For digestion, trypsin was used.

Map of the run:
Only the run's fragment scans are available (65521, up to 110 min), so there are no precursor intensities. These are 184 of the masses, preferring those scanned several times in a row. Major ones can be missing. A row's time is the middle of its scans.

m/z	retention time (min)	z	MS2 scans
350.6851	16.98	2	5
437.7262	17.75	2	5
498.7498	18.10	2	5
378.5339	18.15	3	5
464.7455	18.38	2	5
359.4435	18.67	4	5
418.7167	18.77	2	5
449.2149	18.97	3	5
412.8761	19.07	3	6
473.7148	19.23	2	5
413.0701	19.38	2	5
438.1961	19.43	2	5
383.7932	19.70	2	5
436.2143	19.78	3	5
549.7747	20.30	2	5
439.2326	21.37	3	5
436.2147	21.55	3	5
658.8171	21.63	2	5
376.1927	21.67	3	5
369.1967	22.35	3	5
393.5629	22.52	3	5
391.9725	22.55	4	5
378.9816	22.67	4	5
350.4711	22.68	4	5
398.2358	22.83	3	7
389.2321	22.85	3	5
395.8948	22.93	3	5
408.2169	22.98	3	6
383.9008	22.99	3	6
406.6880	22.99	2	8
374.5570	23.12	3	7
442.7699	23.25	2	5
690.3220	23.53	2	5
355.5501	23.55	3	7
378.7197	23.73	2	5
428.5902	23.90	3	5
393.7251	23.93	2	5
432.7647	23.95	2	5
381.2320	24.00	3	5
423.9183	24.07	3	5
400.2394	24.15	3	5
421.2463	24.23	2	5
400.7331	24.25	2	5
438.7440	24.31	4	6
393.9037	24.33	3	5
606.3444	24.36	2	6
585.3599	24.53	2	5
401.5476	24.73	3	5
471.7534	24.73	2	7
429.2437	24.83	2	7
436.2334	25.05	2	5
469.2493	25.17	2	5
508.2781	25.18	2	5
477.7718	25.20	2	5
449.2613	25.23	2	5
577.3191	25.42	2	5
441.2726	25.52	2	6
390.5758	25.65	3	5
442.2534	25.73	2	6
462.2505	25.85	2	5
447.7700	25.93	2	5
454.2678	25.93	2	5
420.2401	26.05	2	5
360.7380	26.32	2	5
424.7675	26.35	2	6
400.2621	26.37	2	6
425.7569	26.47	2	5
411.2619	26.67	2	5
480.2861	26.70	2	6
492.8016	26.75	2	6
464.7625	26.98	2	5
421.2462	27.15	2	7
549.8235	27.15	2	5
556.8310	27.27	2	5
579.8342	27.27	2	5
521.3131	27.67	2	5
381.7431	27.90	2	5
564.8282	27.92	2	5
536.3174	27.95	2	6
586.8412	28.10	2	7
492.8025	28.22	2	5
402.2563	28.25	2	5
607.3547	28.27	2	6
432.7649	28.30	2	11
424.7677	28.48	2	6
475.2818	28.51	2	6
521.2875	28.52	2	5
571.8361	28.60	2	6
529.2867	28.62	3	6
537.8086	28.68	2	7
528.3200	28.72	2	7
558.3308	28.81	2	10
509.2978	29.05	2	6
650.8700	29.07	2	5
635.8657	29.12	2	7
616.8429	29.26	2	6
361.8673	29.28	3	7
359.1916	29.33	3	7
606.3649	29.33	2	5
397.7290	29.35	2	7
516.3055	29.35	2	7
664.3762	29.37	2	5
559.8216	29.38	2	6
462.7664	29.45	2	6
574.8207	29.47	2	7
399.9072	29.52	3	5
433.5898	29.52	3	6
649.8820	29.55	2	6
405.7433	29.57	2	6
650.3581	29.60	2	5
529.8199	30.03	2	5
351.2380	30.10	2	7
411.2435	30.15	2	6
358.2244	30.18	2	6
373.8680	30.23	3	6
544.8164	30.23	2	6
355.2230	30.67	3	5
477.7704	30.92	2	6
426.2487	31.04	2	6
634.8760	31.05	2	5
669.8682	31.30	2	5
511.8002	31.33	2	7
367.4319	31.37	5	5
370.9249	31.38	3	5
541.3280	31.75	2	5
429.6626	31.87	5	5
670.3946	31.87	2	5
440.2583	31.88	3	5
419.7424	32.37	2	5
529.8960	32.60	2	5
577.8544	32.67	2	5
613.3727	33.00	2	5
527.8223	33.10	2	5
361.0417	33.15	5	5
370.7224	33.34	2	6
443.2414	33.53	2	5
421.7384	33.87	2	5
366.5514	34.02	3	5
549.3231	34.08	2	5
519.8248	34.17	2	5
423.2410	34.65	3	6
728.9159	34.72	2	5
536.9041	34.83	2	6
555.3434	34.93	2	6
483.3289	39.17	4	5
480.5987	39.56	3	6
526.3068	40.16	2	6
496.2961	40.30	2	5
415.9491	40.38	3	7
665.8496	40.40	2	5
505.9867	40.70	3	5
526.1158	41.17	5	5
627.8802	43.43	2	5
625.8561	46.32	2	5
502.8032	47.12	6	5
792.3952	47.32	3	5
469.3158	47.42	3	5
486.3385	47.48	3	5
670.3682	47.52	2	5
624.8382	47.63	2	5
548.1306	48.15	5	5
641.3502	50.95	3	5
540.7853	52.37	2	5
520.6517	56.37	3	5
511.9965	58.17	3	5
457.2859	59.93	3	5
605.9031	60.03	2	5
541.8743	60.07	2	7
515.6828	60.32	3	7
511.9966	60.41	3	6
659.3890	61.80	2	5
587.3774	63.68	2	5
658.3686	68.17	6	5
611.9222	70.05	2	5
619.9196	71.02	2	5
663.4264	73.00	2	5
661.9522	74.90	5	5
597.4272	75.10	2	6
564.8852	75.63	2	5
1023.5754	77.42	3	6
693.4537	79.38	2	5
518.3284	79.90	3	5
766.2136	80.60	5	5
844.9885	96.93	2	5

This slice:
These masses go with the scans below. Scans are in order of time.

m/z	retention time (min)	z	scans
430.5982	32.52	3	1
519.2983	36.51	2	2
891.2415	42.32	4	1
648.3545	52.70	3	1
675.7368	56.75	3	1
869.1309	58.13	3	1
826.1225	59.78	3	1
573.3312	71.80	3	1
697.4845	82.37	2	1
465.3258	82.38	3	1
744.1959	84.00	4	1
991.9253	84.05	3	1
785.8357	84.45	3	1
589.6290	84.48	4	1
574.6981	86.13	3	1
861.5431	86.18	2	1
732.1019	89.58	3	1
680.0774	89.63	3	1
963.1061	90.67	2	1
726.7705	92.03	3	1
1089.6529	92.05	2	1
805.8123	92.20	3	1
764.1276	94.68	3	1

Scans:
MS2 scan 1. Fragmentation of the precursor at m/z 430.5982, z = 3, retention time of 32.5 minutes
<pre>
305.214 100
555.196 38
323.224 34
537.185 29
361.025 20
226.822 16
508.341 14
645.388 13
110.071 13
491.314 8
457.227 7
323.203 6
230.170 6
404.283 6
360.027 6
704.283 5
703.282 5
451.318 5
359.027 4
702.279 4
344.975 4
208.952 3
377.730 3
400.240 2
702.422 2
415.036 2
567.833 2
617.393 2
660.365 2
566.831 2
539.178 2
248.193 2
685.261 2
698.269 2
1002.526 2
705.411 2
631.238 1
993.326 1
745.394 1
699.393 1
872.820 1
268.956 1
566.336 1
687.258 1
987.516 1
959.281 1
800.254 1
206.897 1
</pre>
Best candidate: [TMTpro]-VSPGHGK[TMTpro], probability 99%
Fragment assignments: 305.214 (tag ion), 508.341 (y2), 645.388 (b4), 110.071 (Imm-H), 491.314 (b2), 323.203 (y3 2+), 404.283 (b1), 451.318 (y1), 400.240 (y5 2+), 702.422 (y4), 617.393 (a4)

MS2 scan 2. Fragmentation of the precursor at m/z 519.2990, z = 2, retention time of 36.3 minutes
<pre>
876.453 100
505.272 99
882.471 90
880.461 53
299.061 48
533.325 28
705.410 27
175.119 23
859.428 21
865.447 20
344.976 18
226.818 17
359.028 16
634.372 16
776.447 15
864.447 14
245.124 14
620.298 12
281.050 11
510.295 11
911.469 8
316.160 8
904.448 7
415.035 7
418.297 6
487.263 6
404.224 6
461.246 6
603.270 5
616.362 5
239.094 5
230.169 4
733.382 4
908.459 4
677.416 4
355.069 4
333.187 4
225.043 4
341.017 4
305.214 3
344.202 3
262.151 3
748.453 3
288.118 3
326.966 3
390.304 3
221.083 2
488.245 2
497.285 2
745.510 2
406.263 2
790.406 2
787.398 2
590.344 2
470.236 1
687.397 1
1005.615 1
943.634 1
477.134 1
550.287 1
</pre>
Best candidate: [TMTpro]-LDTAASR, probability 99%
Fragment assignments: 505.272 (y5), 533.325 (b2), 705.410 (b4), 175.119 (y1), 634.372 (b3), 776.447 (b5), 245.124 (y2-NH3), 620.298 (y6), 510.295 (parent-H2O 2+), 316.160 (y3-NH3), 418.297 (b1), 487.263 (y5-H2O), 404.224 (y4), 603.270 (y6-NH3), 616.362 (b3-H2O), 677.416 (a4), 333.187 (y3), 305.214 (tag ion), 262.151 (y2), 748.453 (a5), 288.118 (int DTA), 390.304 (a1), 488.245 (y5-NH3), 687.397 (b4-H2O)

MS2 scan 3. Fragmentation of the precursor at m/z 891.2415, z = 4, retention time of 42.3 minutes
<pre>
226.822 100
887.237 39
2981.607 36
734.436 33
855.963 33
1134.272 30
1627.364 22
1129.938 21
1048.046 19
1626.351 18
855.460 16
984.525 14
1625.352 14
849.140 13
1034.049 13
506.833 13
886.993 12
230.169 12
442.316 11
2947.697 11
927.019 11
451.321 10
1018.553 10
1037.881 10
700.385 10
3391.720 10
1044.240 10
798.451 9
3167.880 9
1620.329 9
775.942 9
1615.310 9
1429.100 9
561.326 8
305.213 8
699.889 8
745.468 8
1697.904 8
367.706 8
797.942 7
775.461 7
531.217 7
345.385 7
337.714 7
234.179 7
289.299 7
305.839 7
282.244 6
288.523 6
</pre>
Best candidate: [TMTpro]-QQITQNPQRPVN[Deamidated]EQQPQTEEK[TMTpro]K[TMTpro], probability 85%; or [TMTpro]-QQITQN[Deamidated]PQRPVNEQQPQTEEK[TMTpro]K[TMTpro], probability 10%
Fragment assignments under the best match: 887.237 (parent-NH3 4+ iso1), 734.436 (y7 2+), 855.963 (b12 2+ iso1), 1048.046 (b15 2+), 855.460 (b12 2+), 984.525 (y11 2+), 849.140 (y16 3+), 1034.049 (y12 2+), 506.833 (y3 2+), 886.993 (parent-NH3 4+), 442.316 (y2 2+), 927.019 (y10 2+), 451.321 (y1), 1037.881 (b21 3+), 700.385 (b9 2+ iso1), 798.451 (y8 2+), 561.326 (b2), 305.213 (tag ion), 699.889 (b9 2+), 797.942 (b11 2+), 775.461 (b4)

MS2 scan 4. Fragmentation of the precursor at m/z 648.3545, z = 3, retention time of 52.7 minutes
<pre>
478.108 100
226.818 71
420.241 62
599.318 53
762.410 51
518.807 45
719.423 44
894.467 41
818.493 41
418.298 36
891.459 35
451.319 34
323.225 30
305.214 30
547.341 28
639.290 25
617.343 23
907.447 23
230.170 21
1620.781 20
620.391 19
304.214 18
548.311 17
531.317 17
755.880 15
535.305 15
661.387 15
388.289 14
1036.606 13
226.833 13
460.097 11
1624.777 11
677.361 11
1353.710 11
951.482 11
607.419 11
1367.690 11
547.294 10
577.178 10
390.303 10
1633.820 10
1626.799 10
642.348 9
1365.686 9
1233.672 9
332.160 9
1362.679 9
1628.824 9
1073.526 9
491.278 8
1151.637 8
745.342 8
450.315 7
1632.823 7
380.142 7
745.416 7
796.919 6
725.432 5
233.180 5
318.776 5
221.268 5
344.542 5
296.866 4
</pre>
Best candidate: [TMTpro]-N[Deamidated]AVAMDSLNDRK[TMTpro], probability 99%
Fragment assignments: 420.241 (b1), 762.410 (y11 2+), 518.807 (y6 2+), 451.319 (y1), 305.214 (tag ion), 907.447 (b6), 304.214 (y2 2+), 661.387 (b4), 1036.606 (y6), 677.361 (y9 2+), 1353.710 (y9), 607.419 (y2), 642.348 (parent-H2O 3+), 491.278 (b2), 1151.637 (y7)

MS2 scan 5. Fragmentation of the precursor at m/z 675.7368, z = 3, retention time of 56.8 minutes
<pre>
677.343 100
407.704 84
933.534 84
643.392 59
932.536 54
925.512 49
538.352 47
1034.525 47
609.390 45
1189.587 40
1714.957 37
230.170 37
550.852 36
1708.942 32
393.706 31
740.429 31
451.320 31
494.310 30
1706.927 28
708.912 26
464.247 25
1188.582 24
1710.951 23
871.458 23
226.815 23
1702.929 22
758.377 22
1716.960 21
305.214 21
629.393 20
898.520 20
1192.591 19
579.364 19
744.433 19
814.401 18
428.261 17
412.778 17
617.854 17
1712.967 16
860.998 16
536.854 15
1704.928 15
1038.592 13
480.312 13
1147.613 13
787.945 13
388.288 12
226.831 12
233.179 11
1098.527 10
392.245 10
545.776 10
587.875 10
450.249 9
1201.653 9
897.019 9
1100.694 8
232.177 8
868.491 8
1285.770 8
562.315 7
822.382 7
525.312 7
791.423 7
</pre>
Best candidate: [TMTpro]-SK[TMTpro]YLGQMASK[TMTpro], probability 99%
Fragment assignments: 643.392 (b6 2+), 925.512 (y6), 538.352 (y2), 609.390 (y3), 550.852 (b4 2+), 740.429 (y4), 451.320 (y1), 494.310 (b3 2+), 708.912 (b7 2+), 305.214 (tag ion), 579.364 (b5 2+), 744.433 (b8 2+), 412.778 (b2 2+), 1038.592 (y7), 787.945 (b9 2+), 392.245 (b1), 1201.653 (y8), 1100.694 (b4), 868.491 (y5), 1285.770 (b6)

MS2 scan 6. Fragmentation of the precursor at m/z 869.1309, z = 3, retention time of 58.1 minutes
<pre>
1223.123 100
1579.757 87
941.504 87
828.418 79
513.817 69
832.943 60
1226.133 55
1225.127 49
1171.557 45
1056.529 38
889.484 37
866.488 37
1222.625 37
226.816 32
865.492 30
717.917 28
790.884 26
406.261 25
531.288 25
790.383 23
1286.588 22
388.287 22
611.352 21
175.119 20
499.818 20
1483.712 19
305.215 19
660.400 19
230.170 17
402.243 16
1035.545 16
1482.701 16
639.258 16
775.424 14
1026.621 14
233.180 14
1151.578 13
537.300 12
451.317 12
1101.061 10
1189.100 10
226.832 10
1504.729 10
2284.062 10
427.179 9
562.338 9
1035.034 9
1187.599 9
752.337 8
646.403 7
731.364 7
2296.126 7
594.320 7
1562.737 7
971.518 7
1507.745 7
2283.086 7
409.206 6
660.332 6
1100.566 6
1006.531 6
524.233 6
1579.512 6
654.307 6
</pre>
Best candidate: [TMTpro]-TMGK[TMTpro]PPVDDDIPAEEQVR, probability 99%
Fragment assignments: 1579.757 (y14), 941.504 (y8), 828.418 (y7), 513.817 (b4 2+), 832.943 (b10 2+), 1171.557 (y10), 1056.529 (y9), 889.484 (b11 2+), 717.917 (b8 2+), 790.884 (y14 2+ iso1), 406.261 (b1), 531.288 (y4), 790.383 (y14 2+), 1286.588 (y11), 175.119 (y1), 1483.712 (y13 iso1), 305.215 (tag ion), 660.400 (b7 2+), 402.243 (y3), 1482.701 (y13), 639.258 (int PPVDDD), 775.424 (b9 2+), 1026.621 (b4), 537.300 (b2), 1101.061 (y17 2+ iso1), 427.179 (int PVDD), 562.338 (b5 2+), 1035.034 (y16 2+), 731.364 (y6), 594.320 (b3), 1562.737 (y14-NH3), 409.206 (int PPVD), 660.332 (y5), 1100.566 (y17 2+), 1006.531 (y15 2+), 524.233 (int PPVDD), 654.307 (int PAEEQV)

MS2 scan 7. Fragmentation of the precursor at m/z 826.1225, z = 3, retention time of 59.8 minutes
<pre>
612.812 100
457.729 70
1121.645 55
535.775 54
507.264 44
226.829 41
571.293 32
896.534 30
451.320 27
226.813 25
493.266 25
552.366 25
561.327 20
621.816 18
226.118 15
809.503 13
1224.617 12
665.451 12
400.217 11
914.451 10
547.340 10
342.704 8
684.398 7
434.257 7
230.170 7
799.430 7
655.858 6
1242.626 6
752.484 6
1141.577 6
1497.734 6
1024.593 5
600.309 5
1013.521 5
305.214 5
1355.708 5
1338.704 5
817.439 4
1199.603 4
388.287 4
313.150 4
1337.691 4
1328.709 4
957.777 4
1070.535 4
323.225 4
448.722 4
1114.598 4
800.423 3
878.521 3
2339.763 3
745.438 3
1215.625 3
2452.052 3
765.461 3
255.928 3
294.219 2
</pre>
Best candidate: [TMTpro]-ELHDDVGATIPQSGSLTK[TMTpro], probability 99%
Fragment assignments: 612.812 (b9-H2O 2+), 457.729 (b5 2+), 1121.645 (y8), 535.775 (b7 2+), 507.264 (b6 2+), 571.293 (b8 2+), 896.534 (y6), 451.320 (y1), 552.366 (y2), 561.327 (y8 2+), 621.816 (b9 2+), 226.118 (int PQ), 809.503 (y5), 1224.617 (b9-H2O), 665.451 (y3), 400.217 (b4 2+), 914.451 (b5), 547.340 (b2), 342.704 (b3 2+), 684.398 (b3), 434.257 (b1), 799.430 (b4), 1242.626 (b9), 752.484 (y4), 1141.577 (b8), 1024.593 (y7), 1013.521 (b6), 305.214 (tag ion), 1355.708 (b10), 1338.704 (b10-H2O iso1), 313.150 (int PQS), 1337.691 (b10-H2O), 1070.535 (b7), 448.722 (b5-H2O 2+), 878.521 (y6-H2O)

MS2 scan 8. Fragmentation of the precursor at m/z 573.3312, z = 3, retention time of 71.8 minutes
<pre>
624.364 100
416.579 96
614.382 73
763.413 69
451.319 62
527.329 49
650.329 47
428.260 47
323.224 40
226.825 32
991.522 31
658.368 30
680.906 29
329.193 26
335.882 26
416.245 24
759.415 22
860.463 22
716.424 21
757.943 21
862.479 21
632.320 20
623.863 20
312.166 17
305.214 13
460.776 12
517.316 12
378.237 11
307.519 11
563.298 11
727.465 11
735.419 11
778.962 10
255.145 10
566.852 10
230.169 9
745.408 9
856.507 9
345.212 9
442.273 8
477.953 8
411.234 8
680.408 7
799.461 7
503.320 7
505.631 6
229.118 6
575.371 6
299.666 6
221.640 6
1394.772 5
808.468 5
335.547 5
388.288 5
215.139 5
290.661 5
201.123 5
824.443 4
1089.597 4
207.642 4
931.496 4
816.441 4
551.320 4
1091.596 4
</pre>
Best candidate: [TMTpro]-EESLVEIYK[TMTpro], probability 95%
Fragment assignments: 614.382 (y2), 763.413 (b4), 451.319 (y1), 650.329 (b3), 991.522 (b6), 862.479 (b5), 632.320 (b3-H2O), 305.214 (tag ion), 563.298 (b2), 727.465 (y3), 735.419 (a4), 745.408 (b4-H2O), 856.507 (y4)

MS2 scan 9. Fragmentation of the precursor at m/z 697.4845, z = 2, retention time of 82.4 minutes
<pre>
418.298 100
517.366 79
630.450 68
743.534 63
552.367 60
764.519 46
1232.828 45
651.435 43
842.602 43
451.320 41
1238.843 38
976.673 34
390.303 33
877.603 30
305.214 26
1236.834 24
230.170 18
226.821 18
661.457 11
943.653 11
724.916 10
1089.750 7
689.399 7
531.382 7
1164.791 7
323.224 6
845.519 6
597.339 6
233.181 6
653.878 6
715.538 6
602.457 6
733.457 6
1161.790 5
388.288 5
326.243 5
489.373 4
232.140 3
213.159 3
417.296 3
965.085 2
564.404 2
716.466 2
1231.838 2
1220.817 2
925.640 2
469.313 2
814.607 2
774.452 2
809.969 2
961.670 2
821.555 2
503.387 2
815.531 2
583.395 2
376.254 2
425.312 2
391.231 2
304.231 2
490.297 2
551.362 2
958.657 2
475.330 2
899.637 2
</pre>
Best candidate: [TMTpro]-IVILVTK[TMTpro], probability 99%
Fragment assignments: 418.298 (b1), 517.366 (b2), 630.450 (b3), 743.534 (b4), 552.367 (y2), 764.519 (y4), 651.435 (y3), 842.602 (b5), 451.320 (y1), 976.673 (y6), 390.303 (a1), 877.603 (y5), 305.214 (tag ion), 943.653 (b6), 715.538 (a4), 602.457 (a3), 326.243 (int VIL), 489.373 (a2), 213.159 (int VI), 925.640 (b6-H2O), 814.607 (a5), 425.312 (int VILV), 958.657 (y6-H2O)

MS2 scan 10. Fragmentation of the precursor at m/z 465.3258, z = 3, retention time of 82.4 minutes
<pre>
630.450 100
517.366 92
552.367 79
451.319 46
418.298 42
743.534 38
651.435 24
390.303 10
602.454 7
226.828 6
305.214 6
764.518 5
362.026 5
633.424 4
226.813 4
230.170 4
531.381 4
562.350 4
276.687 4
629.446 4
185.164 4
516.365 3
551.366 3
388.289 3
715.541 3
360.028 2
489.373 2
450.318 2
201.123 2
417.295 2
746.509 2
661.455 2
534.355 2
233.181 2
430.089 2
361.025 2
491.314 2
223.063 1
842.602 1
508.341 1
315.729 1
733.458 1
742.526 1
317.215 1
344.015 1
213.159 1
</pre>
Same neutral mass as scan 9, at another charge and at about the same time. Recurring here: scan 9's b2, b3, b4, b5, y1, y2, y3 and y4.
Best candidate: [TMTpro]-IVILVTK[TMTpro], probability 99%
Fragment assignments: 630.450 (b3), 517.366 (b2), 552.367 (y2), 451.319 (y1), 418.298 (b1), 743.534 (b4), 651.435 (y3), 390.303 (a1), 602.454 (a3), 305.214 (tag ion), 764.518 (y4), 633.424 (y3-H2O), 276.687 (y2 2+), 185.164 (int VI-CO), 715.541 (a4), 489.373 (a2), 201.123 (int VT), 746.509 (y4-H2O), 534.355 (y2-H2O), 842.602 (b5), 317.215 (y3-H2O 2+), 213.159 (int VI)

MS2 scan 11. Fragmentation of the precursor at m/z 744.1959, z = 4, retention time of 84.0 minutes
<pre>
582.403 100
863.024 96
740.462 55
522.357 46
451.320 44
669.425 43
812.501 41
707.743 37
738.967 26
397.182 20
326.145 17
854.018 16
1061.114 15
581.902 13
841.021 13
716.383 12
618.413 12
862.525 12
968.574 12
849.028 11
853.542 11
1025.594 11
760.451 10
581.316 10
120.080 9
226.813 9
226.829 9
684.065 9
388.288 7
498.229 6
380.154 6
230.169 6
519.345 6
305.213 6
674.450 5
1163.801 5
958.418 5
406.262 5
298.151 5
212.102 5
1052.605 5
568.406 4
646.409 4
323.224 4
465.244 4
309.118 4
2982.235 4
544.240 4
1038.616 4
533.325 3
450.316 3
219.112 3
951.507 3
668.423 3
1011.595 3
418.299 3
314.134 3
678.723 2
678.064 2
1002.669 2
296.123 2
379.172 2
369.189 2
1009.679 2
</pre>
Best candidate: [TMTpro]-TIVIK[TMTpro]PSEFTPNNAIAFAK[TMTpro], probability 99%
Fragment assignments: 582.403 (b5 2+), 863.024 (b10 2+), 740.462 (y4), 522.357 (y2), 451.320 (y1), 669.425 (y3), 812.501 (b9 2+), 738.967 (b8 2+), 397.182 (int PNNA), 326.145 (int PNN), 854.018 (b10-H2O 2+), 1061.114 (b14 2+), 618.413 (b3), 968.574 (b12 2+), 853.542 (y5), 1025.594 (b13 2+), 120.080 (Imm-F), 519.345 (b2), 305.213 (tag ion), 674.450 (b7 2+), 1163.801 (b5), 406.262 (b1), 212.102 (int PN), 1052.605 (b14-NH3 2+), 1038.616 (y7), 219.112 (int AF), 314.134 (int PSE), 296.123 (int PSE-H2O)

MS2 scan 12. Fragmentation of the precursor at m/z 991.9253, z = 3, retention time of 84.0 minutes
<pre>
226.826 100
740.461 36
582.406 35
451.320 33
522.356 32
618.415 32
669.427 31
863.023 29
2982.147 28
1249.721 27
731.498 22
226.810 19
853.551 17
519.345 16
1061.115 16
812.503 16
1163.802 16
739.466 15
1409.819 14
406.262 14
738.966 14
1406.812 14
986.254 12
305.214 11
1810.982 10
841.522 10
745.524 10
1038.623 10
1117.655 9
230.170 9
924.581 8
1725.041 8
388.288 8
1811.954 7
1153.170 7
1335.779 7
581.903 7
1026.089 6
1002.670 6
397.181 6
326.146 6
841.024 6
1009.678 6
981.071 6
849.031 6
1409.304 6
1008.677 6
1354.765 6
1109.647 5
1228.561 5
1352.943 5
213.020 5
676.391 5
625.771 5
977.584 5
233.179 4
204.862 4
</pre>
The same neutral mass as scan 11, at another charge and at about the same time. Recurring here: scan 11's b10 2+, b14 2+, y1, y2, y3, y4, y5 and y7.
Best candidate: [TMTpro]-TIVIK[TMTpro]PSEFTPNNAIAFAK[TMTpro], probability 99%
Fragment assignments: 740.461 (y4), 582.406 (b5 2+), 451.320 (y1), 522.356 (y2), 618.415 (b3), 669.427 (y3), 863.023 (b10 2+), 1249.721 (y9), 731.498 (b4), 853.551 (y5), 519.345 (b2), 1061.115 (b14 2+), 812.503 (b9 2+), 1163.802 (b5), 739.466 (b8 2+ iso1), 406.262 (b1), 738.966 (b8 2+), 986.254 (parent-NH3 3+), 305.214 (tag ion), 1810.982 (y14), 1038.623 (y7), 1117.655 (b15 2+), 924.581 (y6), 1725.041 (b10), 1153.170 (b16 2+), 397.181 (int PNNA), 326.146 (int PNN)

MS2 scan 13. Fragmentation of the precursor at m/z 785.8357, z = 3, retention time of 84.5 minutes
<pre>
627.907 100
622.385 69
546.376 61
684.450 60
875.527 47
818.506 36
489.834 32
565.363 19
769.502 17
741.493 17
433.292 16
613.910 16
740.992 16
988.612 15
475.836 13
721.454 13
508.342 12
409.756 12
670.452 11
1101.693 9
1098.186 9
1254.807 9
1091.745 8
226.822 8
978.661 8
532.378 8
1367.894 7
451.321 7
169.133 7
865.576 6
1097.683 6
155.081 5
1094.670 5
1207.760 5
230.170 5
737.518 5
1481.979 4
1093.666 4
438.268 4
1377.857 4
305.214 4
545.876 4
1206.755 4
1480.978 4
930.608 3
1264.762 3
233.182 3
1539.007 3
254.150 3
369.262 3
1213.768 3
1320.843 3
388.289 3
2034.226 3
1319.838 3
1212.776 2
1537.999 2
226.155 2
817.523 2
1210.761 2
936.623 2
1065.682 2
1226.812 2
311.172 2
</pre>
Best candidate: [TMTpro]-K[TMTpro]QILYLLGPVGGGK[TMTpro], probability 99%
Fragment assignments: 627.907 (b5 2+), 622.385 (y4), 546.376 (b4 2+), 684.450 (b6 2+), 875.527 (y7), 818.506 (y6), 489.834 (b3 2+), 565.363 (y3), 769.502 (b8 2+), 741.493 (b7 2+ iso1), 433.292 (b2 2+), 740.992 (b7 2+), 988.612 (y8), 721.454 (y5), 508.342 (y2), 409.756 (y6 2+), 1101.693 (y9), 1254.807 (b5), 1091.745 (b4), 978.661 (b3), 1367.894 (b6), 451.321 (y1), 865.576 (b2), 155.081 (int GP), 737.518 (b1), 1481.979 (b7 iso1), 438.268 (y7 2+), 305.214 (tag ion), 1480.978 (b7), 1264.762 (y10), 1539.007 (b8 iso1), 254.150 (int GPV), 369.262 (b1 2+), 1537.999 (b8), 1226.812 (a5), 311.172 (int GPVG)

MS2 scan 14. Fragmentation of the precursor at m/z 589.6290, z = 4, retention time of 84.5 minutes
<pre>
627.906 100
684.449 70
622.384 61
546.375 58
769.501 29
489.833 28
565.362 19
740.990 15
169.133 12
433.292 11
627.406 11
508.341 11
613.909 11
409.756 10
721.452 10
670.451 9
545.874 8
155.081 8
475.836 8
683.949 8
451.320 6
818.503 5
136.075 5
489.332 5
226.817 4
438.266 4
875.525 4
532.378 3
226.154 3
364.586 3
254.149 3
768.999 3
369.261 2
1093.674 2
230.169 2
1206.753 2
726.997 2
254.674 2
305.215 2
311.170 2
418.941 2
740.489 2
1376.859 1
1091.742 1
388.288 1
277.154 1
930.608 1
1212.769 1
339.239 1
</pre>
The same neutral mass as scan 13, at another charge and at about the same time. The peaks in common include that scan's y2, y3, y4, y5, y6, y6 2+, y7 and y7 2+.
Best candidate: [TMTpro]-K[TMTpro]QILYLLGPVGGGK[TMTpro], probability 99%
Fragment assignments: 627.906 (b5 2+), 684.449 (b6 2+), 622.384 (y4), 546.375 (b4 2+), 769.501 (b8 2+), 489.833 (b3 2+), 565.362 (y3), 740.990 (b7 2+), 433.292 (b2 2+), 508.341 (y2), 409.756 (y6 2+), 721.452 (y5), 155.081 (int GP), 451.320 (y1), 818.503 (y6), 136.075 (Imm-Y), 438.266 (y7 2+), 875.525 (y7), 254.149 (int GPV), 369.261 (b1 2+), 254.674 (y2 2+), 305.215 (tag ion), 311.170 (int GPVG), 1091.742 (b4), 277.154 (int LY)

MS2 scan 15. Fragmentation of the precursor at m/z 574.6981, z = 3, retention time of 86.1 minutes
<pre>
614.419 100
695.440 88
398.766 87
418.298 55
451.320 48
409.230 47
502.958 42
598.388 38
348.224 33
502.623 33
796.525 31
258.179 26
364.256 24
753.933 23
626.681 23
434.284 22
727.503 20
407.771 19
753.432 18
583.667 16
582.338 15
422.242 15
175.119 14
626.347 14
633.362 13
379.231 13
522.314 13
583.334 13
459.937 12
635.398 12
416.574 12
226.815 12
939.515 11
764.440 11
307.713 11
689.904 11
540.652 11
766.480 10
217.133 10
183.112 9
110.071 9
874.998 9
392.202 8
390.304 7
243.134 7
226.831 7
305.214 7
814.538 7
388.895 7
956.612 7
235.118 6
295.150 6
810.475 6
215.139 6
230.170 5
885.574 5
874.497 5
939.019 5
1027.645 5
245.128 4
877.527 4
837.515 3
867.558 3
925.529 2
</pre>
Best candidate: [TMTpro]-LPVLSAAAPFK[TMTpro], probability 99%
Fragment assignments: 614.419 (b3), 695.440 (y3), 418.298 (b1), 451.320 (y1), 598.388 (y2), 348.224 (y3 2+), 796.525 (b5-H2O), 727.503 (b4), 766.480 (y4), 390.304 (a1), 305.214 (tag ion), 814.538 (b5), 956.612 (b7), 885.574 (b6), 1027.645 (b8), 837.515 (y5), 867.558 (b6-H2O)

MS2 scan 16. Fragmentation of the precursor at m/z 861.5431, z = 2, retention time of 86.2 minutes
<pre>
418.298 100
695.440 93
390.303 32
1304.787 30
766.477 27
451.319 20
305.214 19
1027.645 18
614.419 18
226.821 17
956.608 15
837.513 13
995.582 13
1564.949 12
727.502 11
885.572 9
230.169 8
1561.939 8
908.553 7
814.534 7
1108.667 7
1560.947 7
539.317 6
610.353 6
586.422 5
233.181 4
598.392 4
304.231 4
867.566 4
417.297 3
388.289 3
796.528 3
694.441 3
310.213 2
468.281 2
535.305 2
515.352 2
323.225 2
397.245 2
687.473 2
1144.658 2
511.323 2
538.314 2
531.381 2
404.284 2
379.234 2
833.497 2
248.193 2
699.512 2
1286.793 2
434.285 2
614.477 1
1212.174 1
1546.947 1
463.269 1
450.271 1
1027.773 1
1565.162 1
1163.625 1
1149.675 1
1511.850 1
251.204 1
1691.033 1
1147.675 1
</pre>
Same neutral mass as scan 15, at another charge and at about the same time. Recurring here: that scan's b6, b7, b8, y1, y2, y3, y4 and y5.
Best candidate: [TMTpro]-LPVLSAAAPFK[TMTpro], probability 99%
Fragment assignments: 418.298 (b1), 695.440 (y3), 390.303 (a1), 1304.787 (y10), 766.477 (y4), 451.319 (y1), 305.214 (tag ion), 1027.645 (b8), 614.419 (b3), 956.608 (b7), 837.513 (y5), 995.582 (y7), 727.502 (b4), 885.572 (b6), 908.553 (y6), 814.534 (b5), 1108.667 (y8), 539.317 (int PVLSAA), 586.422 (a3), 598.392 (y2), 867.566 (b6-H2O), 796.528 (b5-H2O), 310.213 (int PVL), 468.281 (int PVLSA), 515.352 (b2), 397.245 (int PVLS), 699.512 (a4)

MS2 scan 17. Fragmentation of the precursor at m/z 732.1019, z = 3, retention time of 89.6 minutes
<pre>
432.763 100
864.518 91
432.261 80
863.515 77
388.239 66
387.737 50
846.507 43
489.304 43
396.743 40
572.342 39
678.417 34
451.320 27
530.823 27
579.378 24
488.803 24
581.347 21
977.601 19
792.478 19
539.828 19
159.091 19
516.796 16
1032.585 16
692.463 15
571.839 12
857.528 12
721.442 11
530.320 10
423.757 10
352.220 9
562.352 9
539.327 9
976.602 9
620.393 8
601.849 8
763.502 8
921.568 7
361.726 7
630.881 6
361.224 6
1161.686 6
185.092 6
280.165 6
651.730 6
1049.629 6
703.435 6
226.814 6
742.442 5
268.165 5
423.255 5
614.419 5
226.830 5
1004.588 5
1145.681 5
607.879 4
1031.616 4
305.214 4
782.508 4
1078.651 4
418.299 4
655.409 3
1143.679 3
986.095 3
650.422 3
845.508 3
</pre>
Best candidate: [TMTpro]-LM[Oxidation]LPAWLGAGTALQK[TMTpro], probability 99%
Fragment assignments: 846.507 (b5), 678.417 (b3), 451.320 (y1), 579.378 (y2), 159.091 (Imm-W), 1032.585 (b6), 692.463 (y3), 562.352 (y2-NH3), 763.502 (y4), 921.568 (y6), 1049.629 (y8), 614.419 (b3-CH4SO), 1004.588 (a6), 1145.681 (b7), 1031.616 (y8-H2O), 305.214 (tag ion), 782.508 (b5-CH4SO), 418.299 (b1), 650.422 (a3)

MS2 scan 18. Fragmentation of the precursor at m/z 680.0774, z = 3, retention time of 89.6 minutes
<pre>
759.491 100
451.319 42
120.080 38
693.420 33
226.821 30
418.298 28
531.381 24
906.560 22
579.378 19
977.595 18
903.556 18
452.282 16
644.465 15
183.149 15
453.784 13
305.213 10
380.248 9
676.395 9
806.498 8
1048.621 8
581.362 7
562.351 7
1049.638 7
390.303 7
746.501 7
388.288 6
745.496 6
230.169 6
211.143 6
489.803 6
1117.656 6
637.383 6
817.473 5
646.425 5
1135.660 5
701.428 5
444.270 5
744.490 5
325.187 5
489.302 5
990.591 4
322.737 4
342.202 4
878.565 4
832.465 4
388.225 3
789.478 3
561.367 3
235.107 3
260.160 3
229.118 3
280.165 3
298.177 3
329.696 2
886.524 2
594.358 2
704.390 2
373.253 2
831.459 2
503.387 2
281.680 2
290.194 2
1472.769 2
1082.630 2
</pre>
Best candidate: [TMTpro]-ILLDFAASPLNQK[TMTpro], probability 90%; or [TMTpro]-ILLDFAASPINQK[TMTpro], probability 5%
Fragment assignments under the best match: 759.491 (b4), 451.319 (y1), 120.080 (Imm-F), 693.420 (y3), 418.298 (b1), 531.381 (b2), 906.560 (b5), 579.378 (y2), 977.595 (b6), 903.556 (y5), 452.282 (y5 2+), 644.465 (b3), 183.149 (int PL-CO), 305.213 (tag ion), 676.395 (y3-NH3), 806.498 (y4), 562.351 (y2-NH3), 390.303 (a1), 211.143 (int PL), 1117.656 (b8-H2O), 1135.660 (b8), 325.187 (int PLN), 990.591 (y6), 342.202 (int LLD), 878.565 (a5), 789.478 (y4-NH3), 561.367 (y2-H2O), 229.118 (int LD), 280.165 (int SPL-H2O), 298.177 (int SPL), 886.524 (y5-NH3), 503.387 (a2), 281.680 (y2-NH3 2+), 290.194 (y2 2+)

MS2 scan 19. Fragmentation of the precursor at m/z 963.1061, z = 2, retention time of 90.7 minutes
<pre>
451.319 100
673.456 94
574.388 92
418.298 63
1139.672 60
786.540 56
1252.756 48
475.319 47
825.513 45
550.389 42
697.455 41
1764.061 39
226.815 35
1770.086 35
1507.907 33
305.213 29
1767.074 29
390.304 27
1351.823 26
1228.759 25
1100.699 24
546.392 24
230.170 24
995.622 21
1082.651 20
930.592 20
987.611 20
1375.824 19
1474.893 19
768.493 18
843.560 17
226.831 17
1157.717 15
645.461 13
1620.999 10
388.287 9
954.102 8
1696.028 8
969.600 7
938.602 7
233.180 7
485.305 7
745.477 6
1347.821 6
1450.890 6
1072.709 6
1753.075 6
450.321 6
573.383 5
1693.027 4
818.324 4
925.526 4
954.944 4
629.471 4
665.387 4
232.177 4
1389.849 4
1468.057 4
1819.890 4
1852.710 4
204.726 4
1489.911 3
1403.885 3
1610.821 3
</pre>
Best candidate: [TMTpro]-IGVVLGSGLGAFVK[TMTpro], probability 99%
Fragment assignments: 451.319 (y1), 673.456 (b4), 574.388 (b3), 418.298 (b1), 1139.672 (y9), 786.540 (b5), 1252.756 (y10), 475.319 (b2), 825.513 (y5), 550.389 (y2), 697.455 (y3), 1507.907 (y13), 305.213 (tag ion), 390.304 (a1), 1351.823 (y11), 1228.759 (b11), 1100.699 (b9), 546.392 (a3), 995.622 (y7), 1082.651 (y8), 930.592 (b7), 987.611 (b8), 1375.824 (b12), 1474.893 (b13), 768.493 (y4), 843.560 (b6), 1157.717 (b10), 645.461 (a4), 954.102 (parent-H2O 2+), 969.600 (b8-H2O), 938.602 (y6), 1347.821 (a12), 1450.890 (y12), 1072.709 (a9), 1489.911 (y13-H2O)

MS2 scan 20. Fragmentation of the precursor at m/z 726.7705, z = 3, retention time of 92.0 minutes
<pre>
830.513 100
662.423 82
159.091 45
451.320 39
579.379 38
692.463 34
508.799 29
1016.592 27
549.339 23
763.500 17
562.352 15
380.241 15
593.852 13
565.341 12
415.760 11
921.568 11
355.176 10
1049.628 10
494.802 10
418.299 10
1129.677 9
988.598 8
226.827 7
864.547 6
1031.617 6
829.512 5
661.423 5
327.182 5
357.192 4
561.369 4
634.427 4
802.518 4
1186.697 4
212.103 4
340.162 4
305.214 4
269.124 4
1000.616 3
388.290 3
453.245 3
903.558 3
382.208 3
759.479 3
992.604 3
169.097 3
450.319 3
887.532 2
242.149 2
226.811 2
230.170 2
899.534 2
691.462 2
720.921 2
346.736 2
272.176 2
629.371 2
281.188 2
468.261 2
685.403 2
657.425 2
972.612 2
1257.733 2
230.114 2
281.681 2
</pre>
Against scan 17, this peptide measures about 15.99 Da lighter. Recurring here: that scan's b1, y1, y2, y3, y4, y6 and y8. Moved by the same mass: scan 17's b3 to 662.423, b5 to 830.513, b6 to 1016.592, b7 to 1129.677.
Best candidate: [TMTpro]-LMLPAWLGAGTALQK[TMTpro], probability 99%
Fragment assignments: 830.513 (b5), 662.423 (b3), 159.091 (Imm-W), 451.320 (y1), 579.379 (y2), 692.463 (y3), 1016.592 (b6), 549.339 (b2), 763.500 (y4), 562.352 (y2-NH3), 921.568 (y6), 355.176 (int PAW), 1049.628 (y8), 418.299 (b1), 1129.677 (b7), 988.598 (a6), 864.547 (y5), 1031.617 (y8-H2O), 357.192 (int WLG), 561.369 (y2-H2O), 634.427 (a3), 802.518 (a5), 1186.697 (b8), 212.103 (int AGT-H2O), 305.214 (tag ion), 903.558 (y6-H2O), 759.479 (b4), 992.604 (y7), 169.097 (int PA), 242.149 (int LQ), 346.736 (y3 2+), 468.261 (int LPAW), 1257.733 (b9), 230.114 (int AGT), 281.681 (y2-NH3 2+)

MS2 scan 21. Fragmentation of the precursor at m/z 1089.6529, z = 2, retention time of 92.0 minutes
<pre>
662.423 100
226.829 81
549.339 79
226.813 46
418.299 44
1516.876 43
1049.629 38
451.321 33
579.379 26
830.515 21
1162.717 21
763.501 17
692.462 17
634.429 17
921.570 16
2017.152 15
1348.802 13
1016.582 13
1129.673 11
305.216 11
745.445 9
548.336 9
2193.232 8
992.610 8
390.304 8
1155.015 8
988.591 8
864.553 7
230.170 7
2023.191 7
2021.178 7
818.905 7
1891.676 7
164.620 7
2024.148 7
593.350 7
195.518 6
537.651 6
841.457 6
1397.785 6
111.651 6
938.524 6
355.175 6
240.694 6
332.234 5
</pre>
Same neutral mass as scan 20, at another charge and at about the same time. The peaks in common include scan 20's y1, y2, y3, y4, y5, y6, y7 and y8.
Best candidate: [TMTpro]-LMLPAWLGAGTALQK[TMTpro], probability 99%
Fragment assignments: 662.423 (b3), 549.339 (b2), 418.299 (b1), 1516.876 (y12), 1049.629 (y8), 451.321 (y1), 579.379 (y2), 830.515 (b5), 1162.717 (y9), 763.501 (y4), 692.462 (y3), 634.429 (a3), 921.570 (y6), 1348.802 (y10), 1016.582 (b6), 1129.673 (b7), 305.216 (tag ion), 992.610 (y7), 390.304 (a1), 864.553 (y5), 1397.785 (b11-H2O), 355.175 (int PAW)

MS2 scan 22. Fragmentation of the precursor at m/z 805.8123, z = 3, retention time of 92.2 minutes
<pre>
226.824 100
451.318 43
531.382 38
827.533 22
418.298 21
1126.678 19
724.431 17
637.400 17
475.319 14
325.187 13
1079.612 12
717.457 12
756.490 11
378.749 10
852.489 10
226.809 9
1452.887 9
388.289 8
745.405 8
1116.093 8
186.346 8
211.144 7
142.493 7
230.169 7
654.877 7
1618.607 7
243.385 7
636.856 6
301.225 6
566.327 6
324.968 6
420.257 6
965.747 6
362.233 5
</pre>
Best candidate: [TMTpro]-LLPQAIADPLNLQSWK[TMTpro], probability 99%
Fragment assignments: 451.318 (y1), 531.382 (b2), 827.533 (b5), 418.298 (b1), 1126.678 (b8), 724.431 (y3), 637.400 (y2), 325.187 (int PLN), 1079.612 (y6), 756.490 (b4), 852.489 (y4), 211.144 (int LP), 566.327 (int PLNLQ)

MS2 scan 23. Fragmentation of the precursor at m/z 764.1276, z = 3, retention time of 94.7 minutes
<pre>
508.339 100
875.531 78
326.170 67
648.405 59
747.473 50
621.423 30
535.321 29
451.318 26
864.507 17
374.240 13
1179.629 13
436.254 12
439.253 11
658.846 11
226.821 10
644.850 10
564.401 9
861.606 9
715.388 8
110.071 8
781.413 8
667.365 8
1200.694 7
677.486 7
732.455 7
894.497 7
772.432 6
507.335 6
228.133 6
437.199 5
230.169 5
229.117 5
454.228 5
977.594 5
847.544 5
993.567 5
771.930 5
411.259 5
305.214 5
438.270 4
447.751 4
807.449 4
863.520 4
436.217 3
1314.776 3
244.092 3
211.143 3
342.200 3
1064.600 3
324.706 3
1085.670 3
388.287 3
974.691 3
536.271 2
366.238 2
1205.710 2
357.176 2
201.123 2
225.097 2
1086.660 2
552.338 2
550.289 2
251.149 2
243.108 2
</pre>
Best candidate: [TMTpro]-QSFNIVADHLLALLK[TMTpro], probability 99%
Fragment assignments: 451.318 (y1), 1179.629 (b8), 658.846 (b9 2+), 564.401 (y2), 861.606 (y5), 715.388 (b10 2+), 110.071 (Imm-H), 781.413 (b4), 667.365 (b3), 677.486 (y3), 894.497 (b5), 772.432 (b11 2+ iso1), 993.567 (b6), 771.930 (b11 2+), 305.214 (tag ion), 807.449 (b12 2+), 1064.600 (b7), 974.691 (y6)
Likely co-fragmented peptide: [TMTpro]-MVIVQPLDLLNQIGK[TMTpro] (3+, m/z 763.80): 508.339 (y2), 535.321 (b2), 621.423 (y3), 648.405 (b3), 747.473 (b4), 863.520 (y5), 875.531 (b5), 1085.670 (b7), 1200.694 (b8)

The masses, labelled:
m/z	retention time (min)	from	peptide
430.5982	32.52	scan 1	[TMTpro]-VSPGHGK[TMTpro]
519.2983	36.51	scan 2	[TMTpro]-LDTAASR
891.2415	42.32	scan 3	[TMTpro]-QQITQNPQRPVN[Deamidated]EQQPQTEEK[TMTpro]K[TMTpro] (site uncertain)
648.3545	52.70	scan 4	[TMTpro]-N[Deamidated]AVAMDSLNDRK[TMTpro]
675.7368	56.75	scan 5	[TMTpro]-SK[TMTpro]YLGQMASK[TMTpro]
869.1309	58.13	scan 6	[TMTpro]-TMGK[TMTpro]PPVDDDIPAEEQVR
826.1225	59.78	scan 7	[TMTpro]-ELHDDVGATIPQSGSLTK[TMTpro]
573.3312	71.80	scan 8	[TMTpro]-EESLVEIYK[TMTpro]
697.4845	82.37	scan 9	[TMTpro]-IVILVTK[TMTpro]
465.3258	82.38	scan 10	[TMTpro]-IVILVTK[TMTpro]
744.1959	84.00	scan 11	[TMTpro]-TIVIK[TMTpro]PSEFTPNNAIAFAK[TMTpro]
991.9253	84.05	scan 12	[TMTpro]-TIVIK[TMTpro]PSEFTPNNAIAFAK[TMTpro]
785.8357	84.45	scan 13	[TMTpro]-K[TMTpro]QILYLLGPVGGGK[TMTpro]
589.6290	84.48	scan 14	[TMTpro]-K[TMTpro]QILYLLGPVGGGK[TMTpro]
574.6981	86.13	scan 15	[TMTpro]-LPVLSAAAPFK[TMTpro]
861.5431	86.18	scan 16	[TMTpro]-LPVLSAAAPFK[TMTpro]
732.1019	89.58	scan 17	[TMTpro]-LM[Oxidation]LPAWLGAGTALQK[TMTpro]
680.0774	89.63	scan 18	[TMTpro]-ILLDFAASPLNQK[TMTpro]
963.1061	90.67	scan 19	[TMTpro]-IGVVLGSGLGAFVK[TMTpro]
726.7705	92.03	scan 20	[TMTpro]-LMLPAWLGAGTALQK[TMTpro]
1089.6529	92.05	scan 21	[TMTpro]-LMLPAWLGAGTALQK[TMTpro]
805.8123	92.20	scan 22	[TMTpro]-LLPQAIADPLNLQSWK[TMTpro]
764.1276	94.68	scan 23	[TMTpro]-QSFNIVADHLLALLK[TMTpro]